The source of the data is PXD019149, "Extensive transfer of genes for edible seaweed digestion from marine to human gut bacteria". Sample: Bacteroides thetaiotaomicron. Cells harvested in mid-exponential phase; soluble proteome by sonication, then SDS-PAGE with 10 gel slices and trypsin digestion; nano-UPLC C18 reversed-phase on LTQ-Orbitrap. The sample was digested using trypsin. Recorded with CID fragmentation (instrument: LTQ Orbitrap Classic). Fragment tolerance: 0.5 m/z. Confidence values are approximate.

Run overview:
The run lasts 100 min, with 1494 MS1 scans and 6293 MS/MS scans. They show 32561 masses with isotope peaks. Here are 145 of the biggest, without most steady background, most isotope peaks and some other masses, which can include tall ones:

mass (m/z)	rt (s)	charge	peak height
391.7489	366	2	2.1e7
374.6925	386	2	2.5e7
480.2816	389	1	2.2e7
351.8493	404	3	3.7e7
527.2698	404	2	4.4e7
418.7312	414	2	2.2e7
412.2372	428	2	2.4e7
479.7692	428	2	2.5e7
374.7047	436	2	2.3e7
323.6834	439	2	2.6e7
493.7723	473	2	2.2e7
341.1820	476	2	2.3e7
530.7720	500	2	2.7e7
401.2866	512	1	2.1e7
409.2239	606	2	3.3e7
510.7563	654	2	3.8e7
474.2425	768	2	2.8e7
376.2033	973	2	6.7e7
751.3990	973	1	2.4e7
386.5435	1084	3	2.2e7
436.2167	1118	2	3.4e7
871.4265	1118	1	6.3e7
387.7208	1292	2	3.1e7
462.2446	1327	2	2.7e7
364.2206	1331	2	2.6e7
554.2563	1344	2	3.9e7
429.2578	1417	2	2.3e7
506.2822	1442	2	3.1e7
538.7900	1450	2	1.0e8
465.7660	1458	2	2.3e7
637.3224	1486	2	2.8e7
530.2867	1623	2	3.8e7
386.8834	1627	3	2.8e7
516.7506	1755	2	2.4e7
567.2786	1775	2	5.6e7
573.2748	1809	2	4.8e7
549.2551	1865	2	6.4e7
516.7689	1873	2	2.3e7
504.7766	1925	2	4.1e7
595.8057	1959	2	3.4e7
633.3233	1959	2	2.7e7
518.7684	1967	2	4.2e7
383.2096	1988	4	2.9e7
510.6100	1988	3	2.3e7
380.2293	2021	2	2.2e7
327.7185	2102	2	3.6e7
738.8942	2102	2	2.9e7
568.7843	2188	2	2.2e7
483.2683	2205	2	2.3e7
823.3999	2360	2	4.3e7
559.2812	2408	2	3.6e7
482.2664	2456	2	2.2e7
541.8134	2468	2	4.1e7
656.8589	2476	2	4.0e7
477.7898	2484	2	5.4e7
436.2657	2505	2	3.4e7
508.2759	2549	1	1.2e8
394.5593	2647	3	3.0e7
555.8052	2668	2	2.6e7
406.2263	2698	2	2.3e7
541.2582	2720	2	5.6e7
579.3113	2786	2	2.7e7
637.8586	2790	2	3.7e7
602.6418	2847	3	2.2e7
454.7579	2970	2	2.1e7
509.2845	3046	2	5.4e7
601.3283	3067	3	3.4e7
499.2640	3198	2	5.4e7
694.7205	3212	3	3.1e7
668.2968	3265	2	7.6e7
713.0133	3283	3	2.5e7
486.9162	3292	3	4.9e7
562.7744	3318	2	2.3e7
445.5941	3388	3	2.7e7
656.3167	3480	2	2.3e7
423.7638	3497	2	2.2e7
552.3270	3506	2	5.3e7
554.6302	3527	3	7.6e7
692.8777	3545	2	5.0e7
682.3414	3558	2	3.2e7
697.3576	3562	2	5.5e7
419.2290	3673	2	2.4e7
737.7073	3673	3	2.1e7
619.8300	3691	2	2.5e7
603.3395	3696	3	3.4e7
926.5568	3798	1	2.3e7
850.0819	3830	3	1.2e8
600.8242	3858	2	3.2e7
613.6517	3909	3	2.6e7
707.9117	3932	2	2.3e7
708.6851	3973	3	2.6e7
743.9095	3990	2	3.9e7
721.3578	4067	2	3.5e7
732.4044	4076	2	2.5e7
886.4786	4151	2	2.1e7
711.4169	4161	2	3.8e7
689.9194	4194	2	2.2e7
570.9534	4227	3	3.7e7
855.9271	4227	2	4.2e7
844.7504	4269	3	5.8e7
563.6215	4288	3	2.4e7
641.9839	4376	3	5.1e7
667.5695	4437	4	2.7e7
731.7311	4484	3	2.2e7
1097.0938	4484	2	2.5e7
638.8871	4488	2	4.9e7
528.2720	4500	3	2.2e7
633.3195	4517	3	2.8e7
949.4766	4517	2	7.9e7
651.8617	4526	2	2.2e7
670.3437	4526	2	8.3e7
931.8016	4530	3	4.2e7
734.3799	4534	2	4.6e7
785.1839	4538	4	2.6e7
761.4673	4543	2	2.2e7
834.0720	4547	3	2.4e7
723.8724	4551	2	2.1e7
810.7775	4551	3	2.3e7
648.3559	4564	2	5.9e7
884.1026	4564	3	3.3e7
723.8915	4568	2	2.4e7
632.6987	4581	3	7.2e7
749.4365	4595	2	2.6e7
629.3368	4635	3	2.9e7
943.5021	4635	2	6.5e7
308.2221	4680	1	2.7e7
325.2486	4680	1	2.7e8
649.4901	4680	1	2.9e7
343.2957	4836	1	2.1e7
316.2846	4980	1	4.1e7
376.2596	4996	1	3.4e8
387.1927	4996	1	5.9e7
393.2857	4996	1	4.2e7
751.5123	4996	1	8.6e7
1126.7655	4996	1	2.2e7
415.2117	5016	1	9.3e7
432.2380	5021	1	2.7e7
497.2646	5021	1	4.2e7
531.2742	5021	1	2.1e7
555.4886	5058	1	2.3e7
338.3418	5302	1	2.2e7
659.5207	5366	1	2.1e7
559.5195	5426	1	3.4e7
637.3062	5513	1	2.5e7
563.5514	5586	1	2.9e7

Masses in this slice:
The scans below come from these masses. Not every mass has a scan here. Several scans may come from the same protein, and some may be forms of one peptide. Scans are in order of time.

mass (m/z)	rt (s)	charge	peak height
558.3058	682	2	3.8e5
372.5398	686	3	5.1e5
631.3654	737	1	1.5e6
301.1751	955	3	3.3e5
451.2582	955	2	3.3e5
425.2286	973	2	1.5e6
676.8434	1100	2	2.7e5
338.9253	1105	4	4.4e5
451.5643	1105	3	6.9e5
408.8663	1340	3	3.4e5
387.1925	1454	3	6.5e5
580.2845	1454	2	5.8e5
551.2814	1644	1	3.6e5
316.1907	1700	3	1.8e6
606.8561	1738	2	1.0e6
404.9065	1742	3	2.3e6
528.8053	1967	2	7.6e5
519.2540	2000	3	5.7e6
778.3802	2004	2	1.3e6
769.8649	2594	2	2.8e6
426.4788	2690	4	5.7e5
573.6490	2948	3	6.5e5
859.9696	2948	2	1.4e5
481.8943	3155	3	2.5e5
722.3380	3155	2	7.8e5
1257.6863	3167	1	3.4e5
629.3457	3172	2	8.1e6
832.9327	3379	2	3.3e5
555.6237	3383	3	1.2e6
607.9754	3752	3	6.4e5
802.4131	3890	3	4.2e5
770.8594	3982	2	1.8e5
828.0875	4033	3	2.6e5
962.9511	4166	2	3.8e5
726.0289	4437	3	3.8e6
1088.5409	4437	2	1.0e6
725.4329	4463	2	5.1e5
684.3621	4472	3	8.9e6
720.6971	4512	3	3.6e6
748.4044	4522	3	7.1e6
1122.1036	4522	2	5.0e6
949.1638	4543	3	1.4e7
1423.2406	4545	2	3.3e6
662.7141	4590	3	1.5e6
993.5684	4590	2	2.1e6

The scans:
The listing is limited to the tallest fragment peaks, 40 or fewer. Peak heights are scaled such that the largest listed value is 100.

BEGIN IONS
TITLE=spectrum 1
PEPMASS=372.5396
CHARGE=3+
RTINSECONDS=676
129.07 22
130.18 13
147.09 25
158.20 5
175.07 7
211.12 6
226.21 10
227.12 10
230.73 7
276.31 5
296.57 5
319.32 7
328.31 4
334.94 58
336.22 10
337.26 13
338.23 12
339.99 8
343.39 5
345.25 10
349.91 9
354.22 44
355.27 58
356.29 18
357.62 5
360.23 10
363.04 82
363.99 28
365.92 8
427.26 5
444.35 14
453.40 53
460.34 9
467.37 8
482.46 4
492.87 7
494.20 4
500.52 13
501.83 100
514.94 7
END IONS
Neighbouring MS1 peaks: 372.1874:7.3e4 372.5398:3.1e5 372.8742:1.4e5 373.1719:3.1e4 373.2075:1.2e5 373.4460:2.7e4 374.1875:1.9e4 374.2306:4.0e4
Best match: LPSETKPSTR, probability 0.99
Protein: Uncharacterized protein (DW780_08315, A0A0P0FFB5)
Fragment matches:
175.07  y1
211.12  b2
276.31  y2
334.94  y9+++
345.25  y6++ or y3-H2O
363.04  y3
363.99  y3 13C
427.26  b4
453.40  y8++
460.34  y4
501.83  y9++

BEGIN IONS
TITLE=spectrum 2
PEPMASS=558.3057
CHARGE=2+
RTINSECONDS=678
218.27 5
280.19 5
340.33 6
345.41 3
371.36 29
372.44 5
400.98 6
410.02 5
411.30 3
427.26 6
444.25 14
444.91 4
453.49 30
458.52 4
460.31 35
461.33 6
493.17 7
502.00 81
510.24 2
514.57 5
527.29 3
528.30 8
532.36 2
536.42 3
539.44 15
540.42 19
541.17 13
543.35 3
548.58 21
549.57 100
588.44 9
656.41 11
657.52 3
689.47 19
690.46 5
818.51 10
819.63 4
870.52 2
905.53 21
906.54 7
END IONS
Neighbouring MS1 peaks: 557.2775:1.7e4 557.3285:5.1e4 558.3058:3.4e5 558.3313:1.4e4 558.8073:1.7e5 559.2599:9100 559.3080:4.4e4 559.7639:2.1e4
The same neutral mass as scan 1, in a different charge state and at about the same time. The peaks in common include scan 1's b4, y4, y8++ and y9++.
Best match: LPSETKPSTR, probability 0.99
Protein: Uncharacterized protein (DW780_08315, A0A0P0FFB5)
Fragment matches:
280.19  b3-H2O
427.26  b4
444.25  y8-H2O++
453.49  y8++
460.31  y4
461.33  y4 13C
502.00  y9++
510.24  b5-H2O
528.30  b5
549.57  precursor-H2O++
588.44  y5
656.41  b6
657.52  b6 13C
689.47  y6
690.46  y6 13C
818.51  y7
819.63  y7 13C
905.53  y8
906.54  y8 13C

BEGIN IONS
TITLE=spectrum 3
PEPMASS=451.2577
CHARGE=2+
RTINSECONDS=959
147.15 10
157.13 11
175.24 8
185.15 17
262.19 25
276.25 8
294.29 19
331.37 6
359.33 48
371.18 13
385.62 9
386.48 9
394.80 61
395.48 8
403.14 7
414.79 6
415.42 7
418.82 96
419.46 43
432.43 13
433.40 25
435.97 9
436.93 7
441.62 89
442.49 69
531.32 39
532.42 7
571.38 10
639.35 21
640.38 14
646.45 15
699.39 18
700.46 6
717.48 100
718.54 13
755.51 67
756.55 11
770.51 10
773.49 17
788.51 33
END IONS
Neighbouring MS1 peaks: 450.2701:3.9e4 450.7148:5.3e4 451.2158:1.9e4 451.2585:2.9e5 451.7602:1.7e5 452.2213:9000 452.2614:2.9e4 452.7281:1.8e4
Best match: IAADRLDK, probability 0.99
Protein: Uncharacterized protein (DW011_07030, A0A139JRR9)
Fragment matches:
147.15  y1
157.13  a2
185.15  b2
262.19  y2
359.33  y6++
371.18  b4
394.80  y7++
531.32  y4
532.42  y4 13C
646.45  y5
699.39  y6-H2O
717.48  y6
718.54  y6 13C
755.51  b7
756.55  b7 13C
770.51  y7-H2O
788.51  y7

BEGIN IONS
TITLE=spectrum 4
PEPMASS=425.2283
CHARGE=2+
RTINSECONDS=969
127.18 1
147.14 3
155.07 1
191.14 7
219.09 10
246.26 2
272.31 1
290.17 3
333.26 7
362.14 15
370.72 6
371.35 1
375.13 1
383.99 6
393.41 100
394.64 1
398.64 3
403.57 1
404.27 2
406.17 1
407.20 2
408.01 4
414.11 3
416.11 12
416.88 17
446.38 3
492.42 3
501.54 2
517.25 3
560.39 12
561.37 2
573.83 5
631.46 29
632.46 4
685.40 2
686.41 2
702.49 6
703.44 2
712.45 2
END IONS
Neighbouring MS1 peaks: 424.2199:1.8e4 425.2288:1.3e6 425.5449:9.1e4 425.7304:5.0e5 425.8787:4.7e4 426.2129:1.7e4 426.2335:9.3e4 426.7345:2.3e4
Best match: M[+15.9949]KQLQ[+0.9840]GK, probability 0.45; else QFQIGEK, probability 0.40
The fragments do not clearly separate these candidates.
Protein: His-Xaa-Ser system radical SAM maturase HxsC (hxsC, A0A7J5J9X5), if the peptide is right
Fragment matches for the first candidate:
147.14  y1
333.26  y3
404.27  b3
416.11  precursor-H2O++
446.38  y4
517.25  b4
702.49  y6
703.44  b6

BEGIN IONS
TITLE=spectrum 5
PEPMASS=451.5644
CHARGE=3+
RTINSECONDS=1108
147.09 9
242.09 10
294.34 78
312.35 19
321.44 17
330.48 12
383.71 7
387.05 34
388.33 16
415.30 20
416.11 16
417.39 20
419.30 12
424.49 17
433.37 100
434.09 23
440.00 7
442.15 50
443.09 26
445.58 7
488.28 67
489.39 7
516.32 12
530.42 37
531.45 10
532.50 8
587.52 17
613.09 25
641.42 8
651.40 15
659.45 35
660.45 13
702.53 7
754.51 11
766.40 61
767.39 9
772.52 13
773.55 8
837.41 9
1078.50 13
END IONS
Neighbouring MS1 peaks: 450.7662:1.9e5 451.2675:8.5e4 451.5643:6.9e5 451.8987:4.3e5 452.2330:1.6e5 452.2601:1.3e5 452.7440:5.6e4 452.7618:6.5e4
Best match: SREDYDAQLKK, probability 0.99
Protein: DUF4890 domain-containing protein (BatF92_02670, A0A679HEQ4)
Fragment matches:
147.09  y1
294.34  y5++
383.71  b6++
388.33  y3
419.30  b7++
424.49  y7-H2O++
433.37  y7++
445.58  precursor-H2O+++
488.28  b4
489.39  b4 13C
516.32  y4
587.52  y5
651.40  b5
702.53  y6
766.40  b6
767.39  b6 13C
837.41  b7
1078.50  b9

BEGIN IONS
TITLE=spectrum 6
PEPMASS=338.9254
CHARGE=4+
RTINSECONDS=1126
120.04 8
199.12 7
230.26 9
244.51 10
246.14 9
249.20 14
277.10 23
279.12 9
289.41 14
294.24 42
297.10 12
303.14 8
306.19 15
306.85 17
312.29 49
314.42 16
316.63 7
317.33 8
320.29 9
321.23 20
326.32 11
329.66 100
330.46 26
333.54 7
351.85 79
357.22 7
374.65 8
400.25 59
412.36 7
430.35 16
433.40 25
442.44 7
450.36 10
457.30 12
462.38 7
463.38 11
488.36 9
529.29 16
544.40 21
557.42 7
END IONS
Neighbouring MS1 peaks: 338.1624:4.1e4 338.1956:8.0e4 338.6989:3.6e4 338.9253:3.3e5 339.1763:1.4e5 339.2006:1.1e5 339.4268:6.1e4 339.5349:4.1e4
The same neutral mass as scan 5, at another charge and at about the same time. Shared peaks include that scan's b4, y5++ and y7++.
Best match: SREDYDAQLKK, probability 0.90
Protein: DUF4890 domain-containing protein (BatF92_02670, A0A679HEQ4)
Fragment matches:
289.41  y7+++
294.24  y5++
317.33  b5-H2O++
326.32  b5++
351.85  y6++
374.65  b6-H2O++
433.40  y7++
488.36  b4

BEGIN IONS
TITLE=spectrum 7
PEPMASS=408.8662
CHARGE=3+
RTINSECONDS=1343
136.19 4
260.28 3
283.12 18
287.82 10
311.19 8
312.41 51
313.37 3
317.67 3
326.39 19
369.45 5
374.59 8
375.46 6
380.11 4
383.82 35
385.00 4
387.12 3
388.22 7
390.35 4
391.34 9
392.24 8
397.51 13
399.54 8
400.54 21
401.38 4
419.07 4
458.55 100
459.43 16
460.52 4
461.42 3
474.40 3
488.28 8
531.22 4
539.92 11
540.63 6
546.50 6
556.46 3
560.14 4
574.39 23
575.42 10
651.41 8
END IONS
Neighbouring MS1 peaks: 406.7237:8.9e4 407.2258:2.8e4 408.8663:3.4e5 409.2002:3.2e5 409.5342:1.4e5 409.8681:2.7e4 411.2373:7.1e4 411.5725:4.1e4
Compared with scan 5, this peptide measures about 128.09 Da lighter. Recurring here: that scan's b4, b5 and b6++. Shifted by that mass, divided by the ion's charge: scan 5's y3 to 260.28 (y2 here), y4 to 388.22 (y3 here), y6 to 574.39 (y5 here), y7++ to 369.45 (y6++ here).
Best match: SREDYDAQLK, probability 0.99
Protein: DUF4890 domain-containing protein (BatF92_02670, A0A679HEQ4)
Fragment matches:
136.19  Y immonium
260.28  y2
287.82  y5++
326.39  b5++
369.45  y6++
383.82  b6++
388.22  y3
488.28  b4
539.92  b9++
574.39  y5
575.42  y5 13C
651.41  b5

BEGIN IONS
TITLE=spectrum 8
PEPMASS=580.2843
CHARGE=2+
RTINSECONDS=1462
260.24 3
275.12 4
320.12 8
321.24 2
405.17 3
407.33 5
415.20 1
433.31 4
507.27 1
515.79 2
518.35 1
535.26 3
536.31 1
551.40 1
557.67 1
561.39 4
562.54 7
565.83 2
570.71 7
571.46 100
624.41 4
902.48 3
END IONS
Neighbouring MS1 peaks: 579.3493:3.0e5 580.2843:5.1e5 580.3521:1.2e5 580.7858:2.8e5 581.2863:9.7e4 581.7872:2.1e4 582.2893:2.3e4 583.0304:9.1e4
Best match: EQYDSYVKK, probability 0.99
Protein: DUF4890 domain-containing protein (BatF92_02670, A0A679HEQ4)
Fragment matches:
275.12  y2
571.46  precursor-H2O++
624.41  y5
902.48  y7

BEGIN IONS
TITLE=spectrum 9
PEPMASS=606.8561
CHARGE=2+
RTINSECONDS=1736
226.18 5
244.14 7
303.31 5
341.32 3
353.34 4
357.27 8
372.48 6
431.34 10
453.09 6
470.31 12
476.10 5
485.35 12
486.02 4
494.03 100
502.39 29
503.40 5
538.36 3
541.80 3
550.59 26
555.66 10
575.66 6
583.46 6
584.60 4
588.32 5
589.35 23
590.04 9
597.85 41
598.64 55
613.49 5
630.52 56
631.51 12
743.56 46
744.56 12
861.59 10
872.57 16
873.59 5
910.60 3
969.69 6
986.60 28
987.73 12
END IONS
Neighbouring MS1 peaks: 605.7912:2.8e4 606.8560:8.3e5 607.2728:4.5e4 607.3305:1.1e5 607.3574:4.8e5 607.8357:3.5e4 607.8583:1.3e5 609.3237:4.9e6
Best match: LLNEIQAQKR, probability 0.99
Protein: Uncharacterized protein (ERS852511_03000, A0A174QN85)
Fragment matches:
303.31  y2
341.32  b3
372.48  y6++
431.34  y3
470.31  b4
485.35  y4-NH3
494.03  y8++
502.39  y4
503.40  y4 13C
550.59  y9++
583.46  b5
597.85  precursor-H2O++
613.49  y5-NH3
630.52  y5
631.51  y5 13C
743.56  y6
744.56  y6 13C
872.57  y7
873.59  y7 13C
910.60  b8
969.69  y8-NH3
986.60  y8
987.73  y8 13C

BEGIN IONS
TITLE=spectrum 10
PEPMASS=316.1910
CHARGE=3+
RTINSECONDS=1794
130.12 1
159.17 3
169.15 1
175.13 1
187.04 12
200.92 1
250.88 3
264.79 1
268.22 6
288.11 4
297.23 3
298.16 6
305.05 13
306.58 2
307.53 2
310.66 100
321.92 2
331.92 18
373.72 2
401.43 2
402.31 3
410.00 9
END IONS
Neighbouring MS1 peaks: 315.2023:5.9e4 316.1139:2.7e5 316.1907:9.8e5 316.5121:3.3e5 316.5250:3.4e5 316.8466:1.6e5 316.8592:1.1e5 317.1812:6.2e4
Best match: unknown

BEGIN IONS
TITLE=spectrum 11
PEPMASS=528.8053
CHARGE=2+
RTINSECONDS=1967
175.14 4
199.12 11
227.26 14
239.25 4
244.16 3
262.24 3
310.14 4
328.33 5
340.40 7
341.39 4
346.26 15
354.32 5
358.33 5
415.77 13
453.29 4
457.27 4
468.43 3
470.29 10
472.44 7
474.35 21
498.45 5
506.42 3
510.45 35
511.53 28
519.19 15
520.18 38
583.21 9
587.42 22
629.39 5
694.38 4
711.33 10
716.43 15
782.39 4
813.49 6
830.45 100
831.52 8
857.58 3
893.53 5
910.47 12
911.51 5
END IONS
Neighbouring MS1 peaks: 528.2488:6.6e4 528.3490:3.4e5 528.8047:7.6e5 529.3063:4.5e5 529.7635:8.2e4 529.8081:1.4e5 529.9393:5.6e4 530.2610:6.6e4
Against scan 9, this peptide measures about 156.10 Da lighter. Shared peaks include that scan's b4 and b8. Moved by the same mass: that scan's y4 to 346.26 (y3 here), y5 to 474.35 (y4 here), y6 to 587.42 (y5 here), y7 to 716.43 (y6 here), y8 to 830.45 (y7 here).
Best match: LLNEIQAQK, probability 0.99
Protein: Uncharacterized protein (ERS852511_03000, A0A174QN85)
Fragment matches:
199.12  a2
227.26  b2
328.33  y3-H2O
346.26  y3
415.77  y7++
453.29  b4-NH3
457.27  y4-NH3
470.29  b4
472.44  y8++
474.35  y4
520.18  precursor-H2O++
587.42  y5
694.38  b6-NH3
711.33  b6
716.43  y6
782.39  b7
813.49  y7-NH3
830.45  y7
831.52  y7 13C
893.53  b8-NH3
910.47  b8
911.51  b8 13C

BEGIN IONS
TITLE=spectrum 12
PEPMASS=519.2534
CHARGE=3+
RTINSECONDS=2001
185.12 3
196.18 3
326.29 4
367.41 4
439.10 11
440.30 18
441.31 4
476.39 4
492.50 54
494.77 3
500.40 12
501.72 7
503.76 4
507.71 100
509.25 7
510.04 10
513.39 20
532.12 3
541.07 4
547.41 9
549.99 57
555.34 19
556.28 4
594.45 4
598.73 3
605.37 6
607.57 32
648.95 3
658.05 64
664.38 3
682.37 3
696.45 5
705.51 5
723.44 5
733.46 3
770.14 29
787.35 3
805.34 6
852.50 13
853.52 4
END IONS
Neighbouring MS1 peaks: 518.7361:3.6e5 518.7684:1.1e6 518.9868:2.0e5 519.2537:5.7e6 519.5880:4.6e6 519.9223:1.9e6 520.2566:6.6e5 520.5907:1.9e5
Best match: QLTDDSYKESIEK, probability 0.99
Protein: DUF4488 domain-containing protein (K0H07_06110, A0AAW4Z4P7)
Fragment matches:
367.41  y6++
439.10  y11+++
440.30  b4-H2O or y7-NH3++
492.50  y8++
513.39  precursor-H2O+++
549.99  y9++
555.34  b5-H2O
605.37  y5
607.57  y10++
658.05  y11++
733.46  y6
805.34  b7-H2O

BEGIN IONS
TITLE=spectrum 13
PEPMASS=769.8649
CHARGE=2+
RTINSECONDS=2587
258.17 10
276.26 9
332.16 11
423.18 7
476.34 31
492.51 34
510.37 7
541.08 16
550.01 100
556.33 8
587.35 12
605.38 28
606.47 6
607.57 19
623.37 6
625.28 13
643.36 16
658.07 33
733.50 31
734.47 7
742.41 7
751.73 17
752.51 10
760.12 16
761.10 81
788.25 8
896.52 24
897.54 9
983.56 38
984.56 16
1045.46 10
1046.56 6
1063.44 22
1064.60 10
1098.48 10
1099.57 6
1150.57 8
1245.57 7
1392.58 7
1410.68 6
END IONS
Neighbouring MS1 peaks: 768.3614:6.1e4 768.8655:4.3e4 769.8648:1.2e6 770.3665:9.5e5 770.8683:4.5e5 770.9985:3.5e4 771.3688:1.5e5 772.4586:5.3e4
Against scan 12, this peptide measures about 17.02 Da lighter. Shared peaks include that scan's y5, y6, y8++, y9++, y10++ and y11++.
Best match: [-17.0265]-QLTDDSYKESIEK, probability 0.99
Protein: DUF4488 domain-containing protein (K0H07_06110, A0AAW4Z4P7)
Fragment matches:
258.17  y2-H2O
276.26  y2
423.18  b4-H2O
476.34  y4
492.51  y8++
550.01  y9++
556.33  b5
587.35  y5-H2O
605.38  y5
606.47  y5 13C
607.57  y10++
623.37  b11-H2O++
625.28  b6-H2O
643.36  b6
658.07  y11++
733.50  y6
734.47  y6 13C
761.10  precursor-H2O++
788.25  b7-H2O
896.52  y7
897.54  y7 13C
983.56  y8
984.56  y8 13C
1045.46  b9-H2O
1063.44  b9
1064.60  b9 13C
1098.48  y9
1099.57  y9 13C
1150.57  b10
1245.57  b11-H2O
1392.58  b12
1410.68  y12-NH3

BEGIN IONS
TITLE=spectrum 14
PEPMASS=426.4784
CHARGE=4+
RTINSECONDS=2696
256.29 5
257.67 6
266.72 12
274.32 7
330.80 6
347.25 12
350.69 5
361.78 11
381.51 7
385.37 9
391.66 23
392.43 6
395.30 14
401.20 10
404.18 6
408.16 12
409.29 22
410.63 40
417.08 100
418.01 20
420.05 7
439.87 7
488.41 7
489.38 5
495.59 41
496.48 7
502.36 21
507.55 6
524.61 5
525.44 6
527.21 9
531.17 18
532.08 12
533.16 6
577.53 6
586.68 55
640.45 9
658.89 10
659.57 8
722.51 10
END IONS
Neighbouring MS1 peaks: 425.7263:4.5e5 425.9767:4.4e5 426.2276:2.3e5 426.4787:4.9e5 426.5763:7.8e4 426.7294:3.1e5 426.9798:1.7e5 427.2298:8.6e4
Best match: RVEM[+15.9949]PAKFPEDIVR, probability 0.98
Protein: DUF4488 domain-containing protein (K0H07_06110, A0AAW4Z4P7)
Fragment matches:
266.72  b4++
274.32  y2
350.69  b6++
385.37  b3
391.66  y10+++
488.41  b8++
502.36  y4 or y8++
586.68  y10++
658.89  b11++

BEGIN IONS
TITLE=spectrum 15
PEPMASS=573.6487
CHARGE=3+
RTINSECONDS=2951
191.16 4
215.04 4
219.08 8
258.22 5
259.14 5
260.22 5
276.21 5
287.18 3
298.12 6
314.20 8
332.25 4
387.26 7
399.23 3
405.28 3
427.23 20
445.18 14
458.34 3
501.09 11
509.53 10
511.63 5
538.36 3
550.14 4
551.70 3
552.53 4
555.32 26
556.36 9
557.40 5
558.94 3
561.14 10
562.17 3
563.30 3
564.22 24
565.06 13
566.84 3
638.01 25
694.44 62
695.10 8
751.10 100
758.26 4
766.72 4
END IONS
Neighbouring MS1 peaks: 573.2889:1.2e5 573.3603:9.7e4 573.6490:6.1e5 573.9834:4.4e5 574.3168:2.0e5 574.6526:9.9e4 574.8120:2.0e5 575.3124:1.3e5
Best match: AFIIEQAGLTKEEAAK, probability 0.90
Protein: Uncharacterized protein (DW011_07030, A0A139JRR9)
Fragment matches:
191.16  a2
219.08  b2
314.20  b3-H2O
332.25  b3
427.23  b4-H2O
445.18  b4 or y8++
501.09  y14+++ or y10-NH3++
509.53  y10++
564.22  y11-H2O++
638.01  y12++
694.44  y13++
751.10  y14++

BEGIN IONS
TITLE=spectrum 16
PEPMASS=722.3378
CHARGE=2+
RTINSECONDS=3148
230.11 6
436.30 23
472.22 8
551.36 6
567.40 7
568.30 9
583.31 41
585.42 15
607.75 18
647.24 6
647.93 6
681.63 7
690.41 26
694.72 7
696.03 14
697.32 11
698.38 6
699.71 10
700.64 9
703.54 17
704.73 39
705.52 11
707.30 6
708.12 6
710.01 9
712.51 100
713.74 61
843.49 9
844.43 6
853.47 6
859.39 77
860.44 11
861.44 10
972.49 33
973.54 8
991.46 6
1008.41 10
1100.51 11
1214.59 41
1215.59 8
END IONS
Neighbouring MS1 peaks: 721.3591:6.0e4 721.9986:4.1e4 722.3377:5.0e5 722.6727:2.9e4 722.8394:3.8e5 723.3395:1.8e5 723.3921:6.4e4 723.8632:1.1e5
Best match: TQNQLFEFNM[+15.9949]R, probability 0.99
Protein: Meso-diaminopimelate D-dehydrogenase (KHY35_18925, A0A943HT58)
Fragment matches:
230.11  b2
436.30  y3
472.22  b4
567.40  b5-H2O
568.30  b5-NH3
583.31  y4
585.42  b5
607.75  y9++
712.51  y5
843.49  b7-H2O
859.39  y6
860.44  y6 13C
861.44  b7
972.49  y7
973.54  y7 13C
991.46  b8-NH3
1008.41  b8
1100.51  y8
1214.59  y9
1215.59  y9 13C

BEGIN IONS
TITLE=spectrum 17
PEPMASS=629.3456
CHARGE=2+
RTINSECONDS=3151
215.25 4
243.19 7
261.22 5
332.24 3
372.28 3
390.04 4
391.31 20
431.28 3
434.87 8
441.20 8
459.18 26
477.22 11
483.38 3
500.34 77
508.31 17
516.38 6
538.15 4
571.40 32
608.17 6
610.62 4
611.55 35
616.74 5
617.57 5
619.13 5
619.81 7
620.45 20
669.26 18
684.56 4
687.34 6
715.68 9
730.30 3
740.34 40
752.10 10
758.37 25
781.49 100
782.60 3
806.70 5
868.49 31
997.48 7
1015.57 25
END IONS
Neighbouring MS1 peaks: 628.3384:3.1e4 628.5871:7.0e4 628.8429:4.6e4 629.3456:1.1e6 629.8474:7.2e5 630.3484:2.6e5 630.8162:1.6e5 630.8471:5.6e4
Best match: EIFSPLAPAANK, probability 0.99
Protein: Uncharacterized protein (ERS852511_03000, A0A174QN85)
Fragment matches:
215.25  a2
261.22  y2
332.24  y3
372.28  b3-H2O
391.31  y8++
434.87  y9++
459.18  b4-H2O
477.22  b4
483.38  y5-NH3
500.34  y5
508.31  y10++
571.40  y6
620.45  precursor-H2O++
669.26  b6-H2O
684.56  y7
687.34  b6
740.34  b7-H2O
758.37  b7
781.49  y8
782.60  y8 13C
868.49  y9
1015.57  y10

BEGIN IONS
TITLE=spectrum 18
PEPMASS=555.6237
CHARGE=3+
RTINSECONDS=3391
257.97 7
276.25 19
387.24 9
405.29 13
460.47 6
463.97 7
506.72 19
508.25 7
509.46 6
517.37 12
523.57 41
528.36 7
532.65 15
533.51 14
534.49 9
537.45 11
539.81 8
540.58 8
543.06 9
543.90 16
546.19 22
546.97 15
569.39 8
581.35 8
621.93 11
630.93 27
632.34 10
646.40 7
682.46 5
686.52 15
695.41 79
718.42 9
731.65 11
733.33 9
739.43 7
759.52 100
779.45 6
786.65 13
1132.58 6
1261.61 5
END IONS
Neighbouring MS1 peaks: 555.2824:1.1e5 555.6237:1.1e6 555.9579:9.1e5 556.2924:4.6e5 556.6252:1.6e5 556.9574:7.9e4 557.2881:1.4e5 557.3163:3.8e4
Best match: KTPLELGFM[+15.9949]QVEKE, probability 0.99
Protein: Transcription termination/antitermination protein NusG (nusG, A0A0P0ELJ4)
Fragment matches:
276.25  y2
387.24  y3-H2O
405.29  y3
463.97  y7++
506.72  b13+++
508.25  b9-H2O++
517.37  b9++
539.81  y9-H2O++
569.39  b5
581.35  b10++
621.93  b11-H2O++
630.93  b11++
632.34  y5
682.46  b6
686.52  b12-H2O++
695.41  b12++
718.42  y12++
739.43  b7
759.52  b13++
779.45  y6

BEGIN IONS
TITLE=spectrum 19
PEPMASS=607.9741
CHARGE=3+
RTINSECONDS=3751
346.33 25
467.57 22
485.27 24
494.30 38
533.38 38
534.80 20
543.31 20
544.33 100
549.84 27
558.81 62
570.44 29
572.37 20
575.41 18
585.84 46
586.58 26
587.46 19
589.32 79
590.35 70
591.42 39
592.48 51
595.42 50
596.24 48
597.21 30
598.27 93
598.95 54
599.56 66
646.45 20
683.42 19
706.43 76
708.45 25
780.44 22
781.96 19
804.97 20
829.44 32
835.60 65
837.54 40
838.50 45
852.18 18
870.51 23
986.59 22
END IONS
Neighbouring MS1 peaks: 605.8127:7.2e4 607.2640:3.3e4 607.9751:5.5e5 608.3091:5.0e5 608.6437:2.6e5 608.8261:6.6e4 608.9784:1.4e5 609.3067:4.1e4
Best match: EDKVSAEEVEGELFIK, probability 0.90
Protein: Protein of uncharacterized function (DUF2582) (BatF92_24070, A0A0P0FEN1)
Fragment matches:
485.27  b9-H2O++
494.30  b9++
549.84  b10-H2O++
558.81  b10++
706.43  y6
708.45  b13++
780.44  y14-H2O++
781.96  b14++
835.60  y7
838.50  b15++

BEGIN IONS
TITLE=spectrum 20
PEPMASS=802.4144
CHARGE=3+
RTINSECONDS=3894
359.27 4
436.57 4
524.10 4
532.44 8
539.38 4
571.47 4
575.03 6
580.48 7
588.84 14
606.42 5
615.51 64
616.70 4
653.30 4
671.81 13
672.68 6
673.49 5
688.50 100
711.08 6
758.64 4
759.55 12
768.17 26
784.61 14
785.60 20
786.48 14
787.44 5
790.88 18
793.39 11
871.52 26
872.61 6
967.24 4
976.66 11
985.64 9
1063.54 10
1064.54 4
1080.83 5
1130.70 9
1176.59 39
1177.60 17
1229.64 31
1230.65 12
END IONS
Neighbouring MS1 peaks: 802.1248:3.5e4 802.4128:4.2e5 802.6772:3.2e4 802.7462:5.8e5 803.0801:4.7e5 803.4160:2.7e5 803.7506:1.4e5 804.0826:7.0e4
Best match: LDHQNLNEVLPFNPTAENIAR, probability 0.90
Protein: 6-carboxy-5,6,7,8-tetrahydropterin synthase (queD, A0A174NFE1)
Fragment matches:
359.27  y3
532.44  b9++
588.84  b10++
606.42  y11-H2O++
615.51  y11++
671.81  y12++
711.08  b12++
768.17  b13++
871.52  y8
872.61  y8 13C
967.24  b17++
985.64  y9
1063.54  b9
1064.54  b9 13C
1176.59  b10
1177.60  b10 13C
1229.64  y11
1230.65  y11 13C

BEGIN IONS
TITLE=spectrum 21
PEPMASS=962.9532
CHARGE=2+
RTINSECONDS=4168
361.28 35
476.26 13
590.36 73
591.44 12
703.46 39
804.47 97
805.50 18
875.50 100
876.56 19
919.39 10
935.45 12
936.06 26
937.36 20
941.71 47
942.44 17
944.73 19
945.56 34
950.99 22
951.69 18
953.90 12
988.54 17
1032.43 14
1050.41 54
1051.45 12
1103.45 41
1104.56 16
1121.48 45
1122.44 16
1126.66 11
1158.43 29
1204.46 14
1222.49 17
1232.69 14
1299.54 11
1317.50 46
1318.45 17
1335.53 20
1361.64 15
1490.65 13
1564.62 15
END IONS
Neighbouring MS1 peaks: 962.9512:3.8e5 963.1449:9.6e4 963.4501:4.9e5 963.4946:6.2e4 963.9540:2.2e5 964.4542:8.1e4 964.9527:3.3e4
Best match: TGYIEEEDIATLNDWR, probability 0.99
Protein: Orotate phosphoribosyltransferase (pyrE, Q8A1D5)
Fragment matches:
361.28  y2
476.26  y3
590.36  y4
591.44  y4 13C
703.46  y5
804.47  y6
805.50  y6 13C
875.50  y7
876.56  y7 13C
919.39  b8-H2O
937.36  b8
953.90  precursor-H2O++
988.54  y8
1032.43  b9-H2O
1050.41  b9
1051.45  b9 13C
1103.45  y9
1104.56  y9 13C
1121.48  b10
1122.44  b10 13C
1204.46  b11-H2O
1222.49  b11
1232.69  y10
1317.50  b12-H2O
1318.45  b12-H2O 13C
1335.53  b12
1361.64  y11
1490.65  y12
1564.62  b14

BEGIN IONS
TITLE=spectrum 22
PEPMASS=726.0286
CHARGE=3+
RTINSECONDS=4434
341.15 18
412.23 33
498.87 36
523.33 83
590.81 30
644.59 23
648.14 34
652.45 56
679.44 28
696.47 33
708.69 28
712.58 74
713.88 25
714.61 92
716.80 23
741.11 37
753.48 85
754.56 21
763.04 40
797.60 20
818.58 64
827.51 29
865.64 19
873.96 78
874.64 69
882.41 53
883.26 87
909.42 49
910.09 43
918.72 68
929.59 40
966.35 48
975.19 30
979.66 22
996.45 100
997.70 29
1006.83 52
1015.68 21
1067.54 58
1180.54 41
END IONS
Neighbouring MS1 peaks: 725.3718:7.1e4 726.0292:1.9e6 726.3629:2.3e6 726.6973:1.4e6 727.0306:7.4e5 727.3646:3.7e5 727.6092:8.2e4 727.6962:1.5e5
Best match: AGVIAGNIWNALNETEGM[+15.9949]TAK, probability 0.99
Protein: Protein of uncharacterized function (DUF2582) (BatF92_24070, A0A0P0FEN1)
Fragment matches:
341.15  b4
412.23  b5
498.87  b10++
523.33  y5
590.81  y11++ or b12++
648.14  b13++ or y12++
652.45  y6
679.44  b8-NH3
696.47  b8
712.58  b14++
741.11  y13++
753.48  y7
754.56  y7 13C
763.04  b15++
797.60  y14++
818.58  b16-H2O++
827.51  b16++
882.41  y8
883.26  y16++
918.72  y17++
929.59  b18++
975.19  y18++
996.45  y9
1015.68  b20++ or y19-H2O++
1067.54  b11
1180.54  y11

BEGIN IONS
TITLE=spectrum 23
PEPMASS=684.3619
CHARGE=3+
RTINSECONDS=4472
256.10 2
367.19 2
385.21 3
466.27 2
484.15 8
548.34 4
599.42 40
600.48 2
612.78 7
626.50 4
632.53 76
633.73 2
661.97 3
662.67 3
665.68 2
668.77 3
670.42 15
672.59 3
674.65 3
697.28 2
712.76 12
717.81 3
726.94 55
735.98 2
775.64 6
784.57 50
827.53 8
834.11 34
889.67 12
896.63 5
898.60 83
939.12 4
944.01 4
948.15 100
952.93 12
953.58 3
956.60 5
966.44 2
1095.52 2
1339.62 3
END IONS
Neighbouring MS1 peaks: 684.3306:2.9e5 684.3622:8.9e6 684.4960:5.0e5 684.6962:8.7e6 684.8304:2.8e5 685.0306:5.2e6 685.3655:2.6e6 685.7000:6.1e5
Best match: GVVEVPHFTEEDIPELLK, probability 0.99
Protein: DUF4943 domain-containing protein (BatF92_29130, A0A139KPP5)
Fragment matches:
256.10  b3
367.19  b4-H2O
385.21  b4
466.27  b5-H2O
548.34  b10++
599.42  y5
600.48  y5 13C
612.78  b11++
632.53  y16+++
670.42  b12++
726.94  b13++
735.98  y12++
784.57  y13++
827.53  y7
834.11  y14++
889.67  y15-H2O++
896.63  b16++
898.60  y15++
939.12  y16-H2O++
944.01  b17-H2O++
948.15  y16++
952.93  b17++
956.60  y8
966.44  b9
1095.52  b10
1339.62  b12

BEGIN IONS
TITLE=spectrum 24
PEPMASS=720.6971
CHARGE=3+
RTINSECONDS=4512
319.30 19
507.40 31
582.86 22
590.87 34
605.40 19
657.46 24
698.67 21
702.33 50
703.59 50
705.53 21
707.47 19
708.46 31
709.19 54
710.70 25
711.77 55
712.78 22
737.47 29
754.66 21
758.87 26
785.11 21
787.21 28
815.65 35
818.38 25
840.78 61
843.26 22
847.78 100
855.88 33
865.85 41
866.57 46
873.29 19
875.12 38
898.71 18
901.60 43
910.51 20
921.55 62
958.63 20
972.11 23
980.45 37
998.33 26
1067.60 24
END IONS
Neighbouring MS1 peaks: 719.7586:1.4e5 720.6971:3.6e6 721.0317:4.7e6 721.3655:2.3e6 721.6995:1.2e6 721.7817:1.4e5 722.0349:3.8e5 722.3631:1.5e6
Compared with scan 22, the neutral mass is about 15.99 Da lighter. Shared peaks include that scan's b11. Shifted by that mass, divided by the ion's charge: that scan's b18++ to 921.55, y5 to 507.40, y7 to 737.47, y8 to 866.57, y9 to 980.45.
Best match: AGVIAGNIWNALNETEGMTAK, probability 0.90
Protein: Protein of uncharacterized function (DUF2582) (BatF92_24070, A0A0P0FEN1)
Fragment matches:
319.30  y3
507.40  y5
582.86  y11++
590.87  b12++
703.59  b14-H2O++
737.47  y7
855.88  b17++
866.57  y8
875.12  y16++
910.51  y17++
921.55  b18++
972.11  b19++
980.45  y9
1067.60  b11

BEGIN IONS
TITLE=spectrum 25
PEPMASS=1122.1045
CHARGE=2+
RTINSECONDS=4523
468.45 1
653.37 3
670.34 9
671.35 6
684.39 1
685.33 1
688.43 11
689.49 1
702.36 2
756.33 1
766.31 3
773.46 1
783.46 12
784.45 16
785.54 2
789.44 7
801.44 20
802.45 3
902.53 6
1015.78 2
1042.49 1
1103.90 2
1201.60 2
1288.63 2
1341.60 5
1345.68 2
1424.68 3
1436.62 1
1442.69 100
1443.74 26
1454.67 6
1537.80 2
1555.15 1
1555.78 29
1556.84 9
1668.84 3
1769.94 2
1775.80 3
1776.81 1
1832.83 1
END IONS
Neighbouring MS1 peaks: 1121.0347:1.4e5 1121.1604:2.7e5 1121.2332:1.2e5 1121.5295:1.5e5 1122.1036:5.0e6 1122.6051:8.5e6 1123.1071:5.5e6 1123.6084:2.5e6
Best match: IVNFTIIPGSDAIITGYGTYK, probability 0.99
Protein: DUF4488 domain-containing protein (K0H07_06110, A0AAW4Z4P7)
Fragment matches:
670.34  b6-H2O or y6-H2O
688.43  b6 or y6
783.46  b7-H2O
784.45  b7-NH3
785.54  b7-NH3 13C
789.44  y7
801.44  b7
802.45  b7 13C
902.53  y8
1042.49  b10
1201.60  y11
1341.60  b13
1424.68  y14-H2O
1442.69  y14
1443.74  y14 13C
1454.67  b14
1555.78  y15 or b15
1668.84  y16
1775.80  b17
1776.81  b17 13C

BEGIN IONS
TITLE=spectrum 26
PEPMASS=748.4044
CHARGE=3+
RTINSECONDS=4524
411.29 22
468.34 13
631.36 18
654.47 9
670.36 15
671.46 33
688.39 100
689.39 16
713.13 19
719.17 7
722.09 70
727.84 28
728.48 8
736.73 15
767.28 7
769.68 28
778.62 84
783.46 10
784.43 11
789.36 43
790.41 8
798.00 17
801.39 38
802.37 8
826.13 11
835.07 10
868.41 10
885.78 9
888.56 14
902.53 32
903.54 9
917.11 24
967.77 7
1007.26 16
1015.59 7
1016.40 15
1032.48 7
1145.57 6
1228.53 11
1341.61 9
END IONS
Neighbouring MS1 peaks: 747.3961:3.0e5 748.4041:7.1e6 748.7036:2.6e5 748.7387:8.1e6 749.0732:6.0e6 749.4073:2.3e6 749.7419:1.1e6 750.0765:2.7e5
Same neutral mass as scan 25, at another charge and at about the same time. Shared peaks include that scan's b7, y7 and y8.
Best match: IVNFTIIPGSDAIITGYGTYK, probability 0.99
Protein: DUF4488 domain-containing protein (K0H07_06110, A0AAW4Z4P7)
Fragment matches:
411.29  y3
468.34  y4
631.36  y5
670.36  y6-H2O or b6-H2O
671.46  b13++
688.39  y6
689.39  y6 13C
713.13  y14-H2O++
719.17  b14-H2O++
722.09  y14++
727.84  b14++
769.68  b15-H2O++ or y15-H2O++
778.62  y15++ or b15++
783.46  b7-H2O
784.43  b7-NH3
789.36  y7
790.41  y7 13C
798.00  b16-H2O++
801.39  b7
802.37  b7 13C
826.13  y16-H2O++
835.07  y16++
885.78  y17++
888.56  b17++
902.53  y8
903.54  y8 13C
917.11  b18++
967.77  b19++
1007.26  y19-H2O++
1015.59  y9
1016.40  y19++

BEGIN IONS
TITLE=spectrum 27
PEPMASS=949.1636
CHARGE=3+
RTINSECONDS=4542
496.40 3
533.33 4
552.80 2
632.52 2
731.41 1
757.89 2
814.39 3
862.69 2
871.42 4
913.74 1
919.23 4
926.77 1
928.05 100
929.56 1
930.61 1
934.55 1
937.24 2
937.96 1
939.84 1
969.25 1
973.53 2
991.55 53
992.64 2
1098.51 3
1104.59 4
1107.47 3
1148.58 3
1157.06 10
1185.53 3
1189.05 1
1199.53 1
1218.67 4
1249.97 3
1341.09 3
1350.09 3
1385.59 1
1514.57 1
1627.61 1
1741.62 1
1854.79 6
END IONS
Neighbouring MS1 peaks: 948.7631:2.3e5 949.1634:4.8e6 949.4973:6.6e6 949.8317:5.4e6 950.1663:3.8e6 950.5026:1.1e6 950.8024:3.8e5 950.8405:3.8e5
Best match: ILGTVDELQETGEELNIPYVVGETVK, probability 0.90
Protein: Transcription termination/antitermination protein NusG (nusG, A0A0P0ELJ4)
Fragment matches:
496.40  y9++
533.33  y5
731.41  y7
814.39  b15++
871.42  b16++
919.23  b17-H2O++
928.05  b17++
973.53  y9-H2O
991.55  y9
992.64  y9 13C
1104.59  y10
1107.47  b20++
1157.06  b21++
1185.53  b22++
1218.67  y11
1341.09  b25-H2O++
1350.09  b25++
1385.59  b13
1854.79  b17

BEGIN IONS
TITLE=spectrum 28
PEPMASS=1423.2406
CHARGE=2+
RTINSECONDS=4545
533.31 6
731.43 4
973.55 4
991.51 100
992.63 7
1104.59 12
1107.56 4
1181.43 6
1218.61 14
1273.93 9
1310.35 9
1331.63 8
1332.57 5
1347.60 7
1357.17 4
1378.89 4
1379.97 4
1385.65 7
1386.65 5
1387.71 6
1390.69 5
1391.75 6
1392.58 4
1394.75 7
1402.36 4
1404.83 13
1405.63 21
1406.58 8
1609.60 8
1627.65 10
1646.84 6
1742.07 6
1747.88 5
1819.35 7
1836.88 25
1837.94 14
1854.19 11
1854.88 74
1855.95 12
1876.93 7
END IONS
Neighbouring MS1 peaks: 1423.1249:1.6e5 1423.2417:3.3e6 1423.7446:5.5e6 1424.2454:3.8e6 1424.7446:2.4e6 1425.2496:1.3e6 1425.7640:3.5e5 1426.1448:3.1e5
The same neutral mass as scan 27, at another charge and at about the same time. Shared peaks include that scan's b13, b17, y5, y7, y9, y10 and y11.
Best match: ILGTVDELQETGEELNIPYVVGETVK, probability 0.90
Protein: Transcription termination/antitermination protein NusG (nusG, A0A0P0ELJ4)
Fragment matches:
533.31  y5
731.43  y7
973.55  y9-H2O
991.51  y9
992.63  y9 13C
1104.59  y10
1218.61  y11
1310.35  y24++
1331.63  y12
1332.57  y12 13C
1385.65  b13
1386.65  b13 13C
1627.65  b15
1646.84  y15
1747.88  y16
1836.88  b17-H2O
1837.94  b17-H2O 13C
1854.88  b17
1855.95  b17 13C
1876.93  y17

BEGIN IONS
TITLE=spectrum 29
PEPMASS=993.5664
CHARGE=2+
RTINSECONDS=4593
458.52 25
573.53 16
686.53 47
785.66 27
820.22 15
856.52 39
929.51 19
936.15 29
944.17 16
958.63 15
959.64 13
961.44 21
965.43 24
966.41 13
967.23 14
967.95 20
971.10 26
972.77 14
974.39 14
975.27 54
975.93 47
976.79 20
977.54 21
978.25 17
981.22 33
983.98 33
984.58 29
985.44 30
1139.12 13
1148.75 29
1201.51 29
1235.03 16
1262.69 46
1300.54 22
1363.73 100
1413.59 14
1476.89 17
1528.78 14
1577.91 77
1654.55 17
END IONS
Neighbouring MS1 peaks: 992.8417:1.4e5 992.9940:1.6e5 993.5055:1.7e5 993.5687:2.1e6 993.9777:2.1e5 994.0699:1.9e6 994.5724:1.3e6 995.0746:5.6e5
Best match: VPLVTLTNYEAVLDVALR, probability 0.99
Protein: Orotate phosphoribosyltransferase (pyrE, Q8A1D5)
Fragment matches:
458.52  y4
573.53  y5
686.53  y6
785.66  y7
856.52  y8
944.17  y17++
1148.75  y10
1201.51  b11
1262.69  y11
1300.54  b12
1363.73  y12
1413.59  b13
1476.89  y13
1528.78  b14
1577.91  y14

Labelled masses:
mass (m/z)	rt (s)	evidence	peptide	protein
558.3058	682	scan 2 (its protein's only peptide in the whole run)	LPSETKPSTR	Uncharacterized protein (A0A0P0FFB5) (rests on one peptide)
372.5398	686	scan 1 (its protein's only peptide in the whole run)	LPSETKPSTR	Uncharacterized protein (A0A0P0FFB5) (rests on one peptide)
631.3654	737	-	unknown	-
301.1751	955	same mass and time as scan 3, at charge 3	IAADRLDK	Uncharacterized protein (A0A139JRR9)
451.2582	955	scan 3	IAADRLDK	Uncharacterized protein (A0A139JRR9)
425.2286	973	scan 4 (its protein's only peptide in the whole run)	M[+15.9949]KQLQ[+0.9840]GK (only a guess)	hxsC, if the peptide is right (rests on one peptide)
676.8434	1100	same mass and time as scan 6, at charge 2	SREDYDAQLKK	DUF4890 domain-containing protein (A0A679HEQ4)
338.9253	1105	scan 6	SREDYDAQLKK	DUF4890 domain-containing protein (A0A679HEQ4)
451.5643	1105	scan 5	SREDYDAQLKK	DUF4890 domain-containing protein (A0A679HEQ4)
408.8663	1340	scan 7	SREDYDAQLK	DUF4890 domain-containing protein (A0A679HEQ4)
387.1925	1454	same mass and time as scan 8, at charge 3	EQYDSYVKK	DUF4890 domain-containing protein (A0A679HEQ4)
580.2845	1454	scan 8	EQYDSYVKK	DUF4890 domain-containing protein (A0A679HEQ4)
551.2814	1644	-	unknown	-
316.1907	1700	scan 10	unknown	-
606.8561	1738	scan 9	LLNEIQAQKR	Uncharacterized protein (A0A174QN85)
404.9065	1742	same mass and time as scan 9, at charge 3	LLNEIQAQKR	Uncharacterized protein (A0A174QN85)
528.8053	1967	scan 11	LLNEIQAQK	Uncharacterized protein (A0A174QN85)
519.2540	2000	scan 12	QLTDDSYKESIEK	DUF4488 domain-containing protein (A0AAW4Z4P7)
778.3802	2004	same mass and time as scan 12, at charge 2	QLTDDSYKESIEK	DUF4488 domain-containing protein (A0AAW4Z4P7)
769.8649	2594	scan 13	[-17.0265]-QLTDDSYKESIEK	DUF4488 domain-containing protein (A0AAW4Z4P7)
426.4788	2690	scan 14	RVEM[+15.9949]PAKFPEDIVR	DUF4488 domain-containing protein (A0AAW4Z4P7)
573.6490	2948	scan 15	AFIIEQAGLTKEEAAK	Uncharacterized protein (A0A139JRR9)
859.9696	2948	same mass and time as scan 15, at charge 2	AFIIEQAGLTKEEAAK	Uncharacterized protein (A0A139JRR9)
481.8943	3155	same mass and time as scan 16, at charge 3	TQNQLFEFNM[+15.9949]R	Meso-diaminopimelate D-dehydrogenase (A0A943HT58)
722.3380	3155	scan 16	TQNQLFEFNM[+15.9949]R	Meso-diaminopimelate D-dehydrogenase (A0A943HT58)
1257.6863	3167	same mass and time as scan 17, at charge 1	EIFSPLAPAANK	Uncharacterized protein (A0A174QN85)
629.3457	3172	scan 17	EIFSPLAPAANK	Uncharacterized protein (A0A174QN85)
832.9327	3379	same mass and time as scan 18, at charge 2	KTPLELGFM[+15.9949]QVEKE	nusG
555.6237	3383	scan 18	KTPLELGFM[+15.9949]QVEKE	nusG
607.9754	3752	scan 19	EDKVSAEEVEGELFIK	Protein of uncharacterized function (DUF2582) (A0A0P0FEN1)
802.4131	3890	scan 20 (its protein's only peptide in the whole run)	LDHQNLNEVLPFNPTAENIAR	queD (rests on one peptide)
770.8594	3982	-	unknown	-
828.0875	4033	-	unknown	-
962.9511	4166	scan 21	TGYIEEEDIATLNDWR	pyrE
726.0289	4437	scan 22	AGVIAGNIWNALNETEGM[+15.9949]TAK	Protein of uncharacterized function (DUF2582) (A0A0P0FEN1)
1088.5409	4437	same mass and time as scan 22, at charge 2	AGVIAGNIWNALNETEGM[+15.9949]TAK	Protein of uncharacterized function (DUF2582) (A0A0P0FEN1)
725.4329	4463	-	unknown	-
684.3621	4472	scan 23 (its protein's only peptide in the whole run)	GVVEVPHFTEEDIPELLK	DUF4943 domain-containing protein (A0A139KPP5) (rests on one peptide)
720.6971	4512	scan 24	AGVIAGNIWNALNETEGMTAK	Protein of uncharacterized function (DUF2582) (A0A0P0FEN1)
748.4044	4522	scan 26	IVNFTIIPGSDAIITGYGTYK	DUF4488 domain-containing protein (A0AAW4Z4P7)
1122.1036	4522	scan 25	IVNFTIIPGSDAIITGYGTYK	DUF4488 domain-containing protein (A0AAW4Z4P7)
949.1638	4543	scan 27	ILGTVDELQETGEELNIPYVVGETVK	nusG
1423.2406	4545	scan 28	ILGTVDELQETGEELNIPYVVGETVK	nusG
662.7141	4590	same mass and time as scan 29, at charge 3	VPLVTLTNYEAVLDVALR	pyrE
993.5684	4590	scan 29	VPLVTLTNYEAVLDVALR	pyrE

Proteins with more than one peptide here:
- Scans 3 and 15: 2 peptides of Uncharacterized protein (DW011_07030, A0A139JRR9). These scans cover residues 39-54 and 102-109 of its 155 residues.
- Scans 5, 6, 7 and 8: 3 peptides of DUF4890 domain-containing protein (BatF92_02670, A0A679HEQ4). These scans cover residues 100-110 and 115-123 of its 143 residues.
- Scans 9, 11 and 17: 3 peptides of Uncharacterized protein (ERS852511_03000, A0A174QN85). These scans cover residues 21-30 and 38-49 of its 85 residues.
- Scans 12, 13, 14, 25 and 26: 3 peptides of DUF4488 domain-containing protein (K0H07_06110, A0AAW4Z4P7). These scans cover residues 68-101 and 150-163 of its 163 residues.
- Scans 18, 27 and 28: 2 peptides of Transcription termination/antitermination protein NusG (nusG, A0A0P0ELJ4). These scans cover residues 109-134 and 167-180 of its 180 residues.
- Scans 19, 22 and 24: 2 peptides of Protein of uncharacterized function (DUF2582) (BatF92_24070, A0A0P0FEN1). These scans cover residues 6-26 and 49-64 of its 66 residues.
- Scans 21 and 29: 2 peptides of Orotate phosphoribosyltransferase (pyrE, Q8A1D5). These scans cover residues 169-202 of its 212 residues.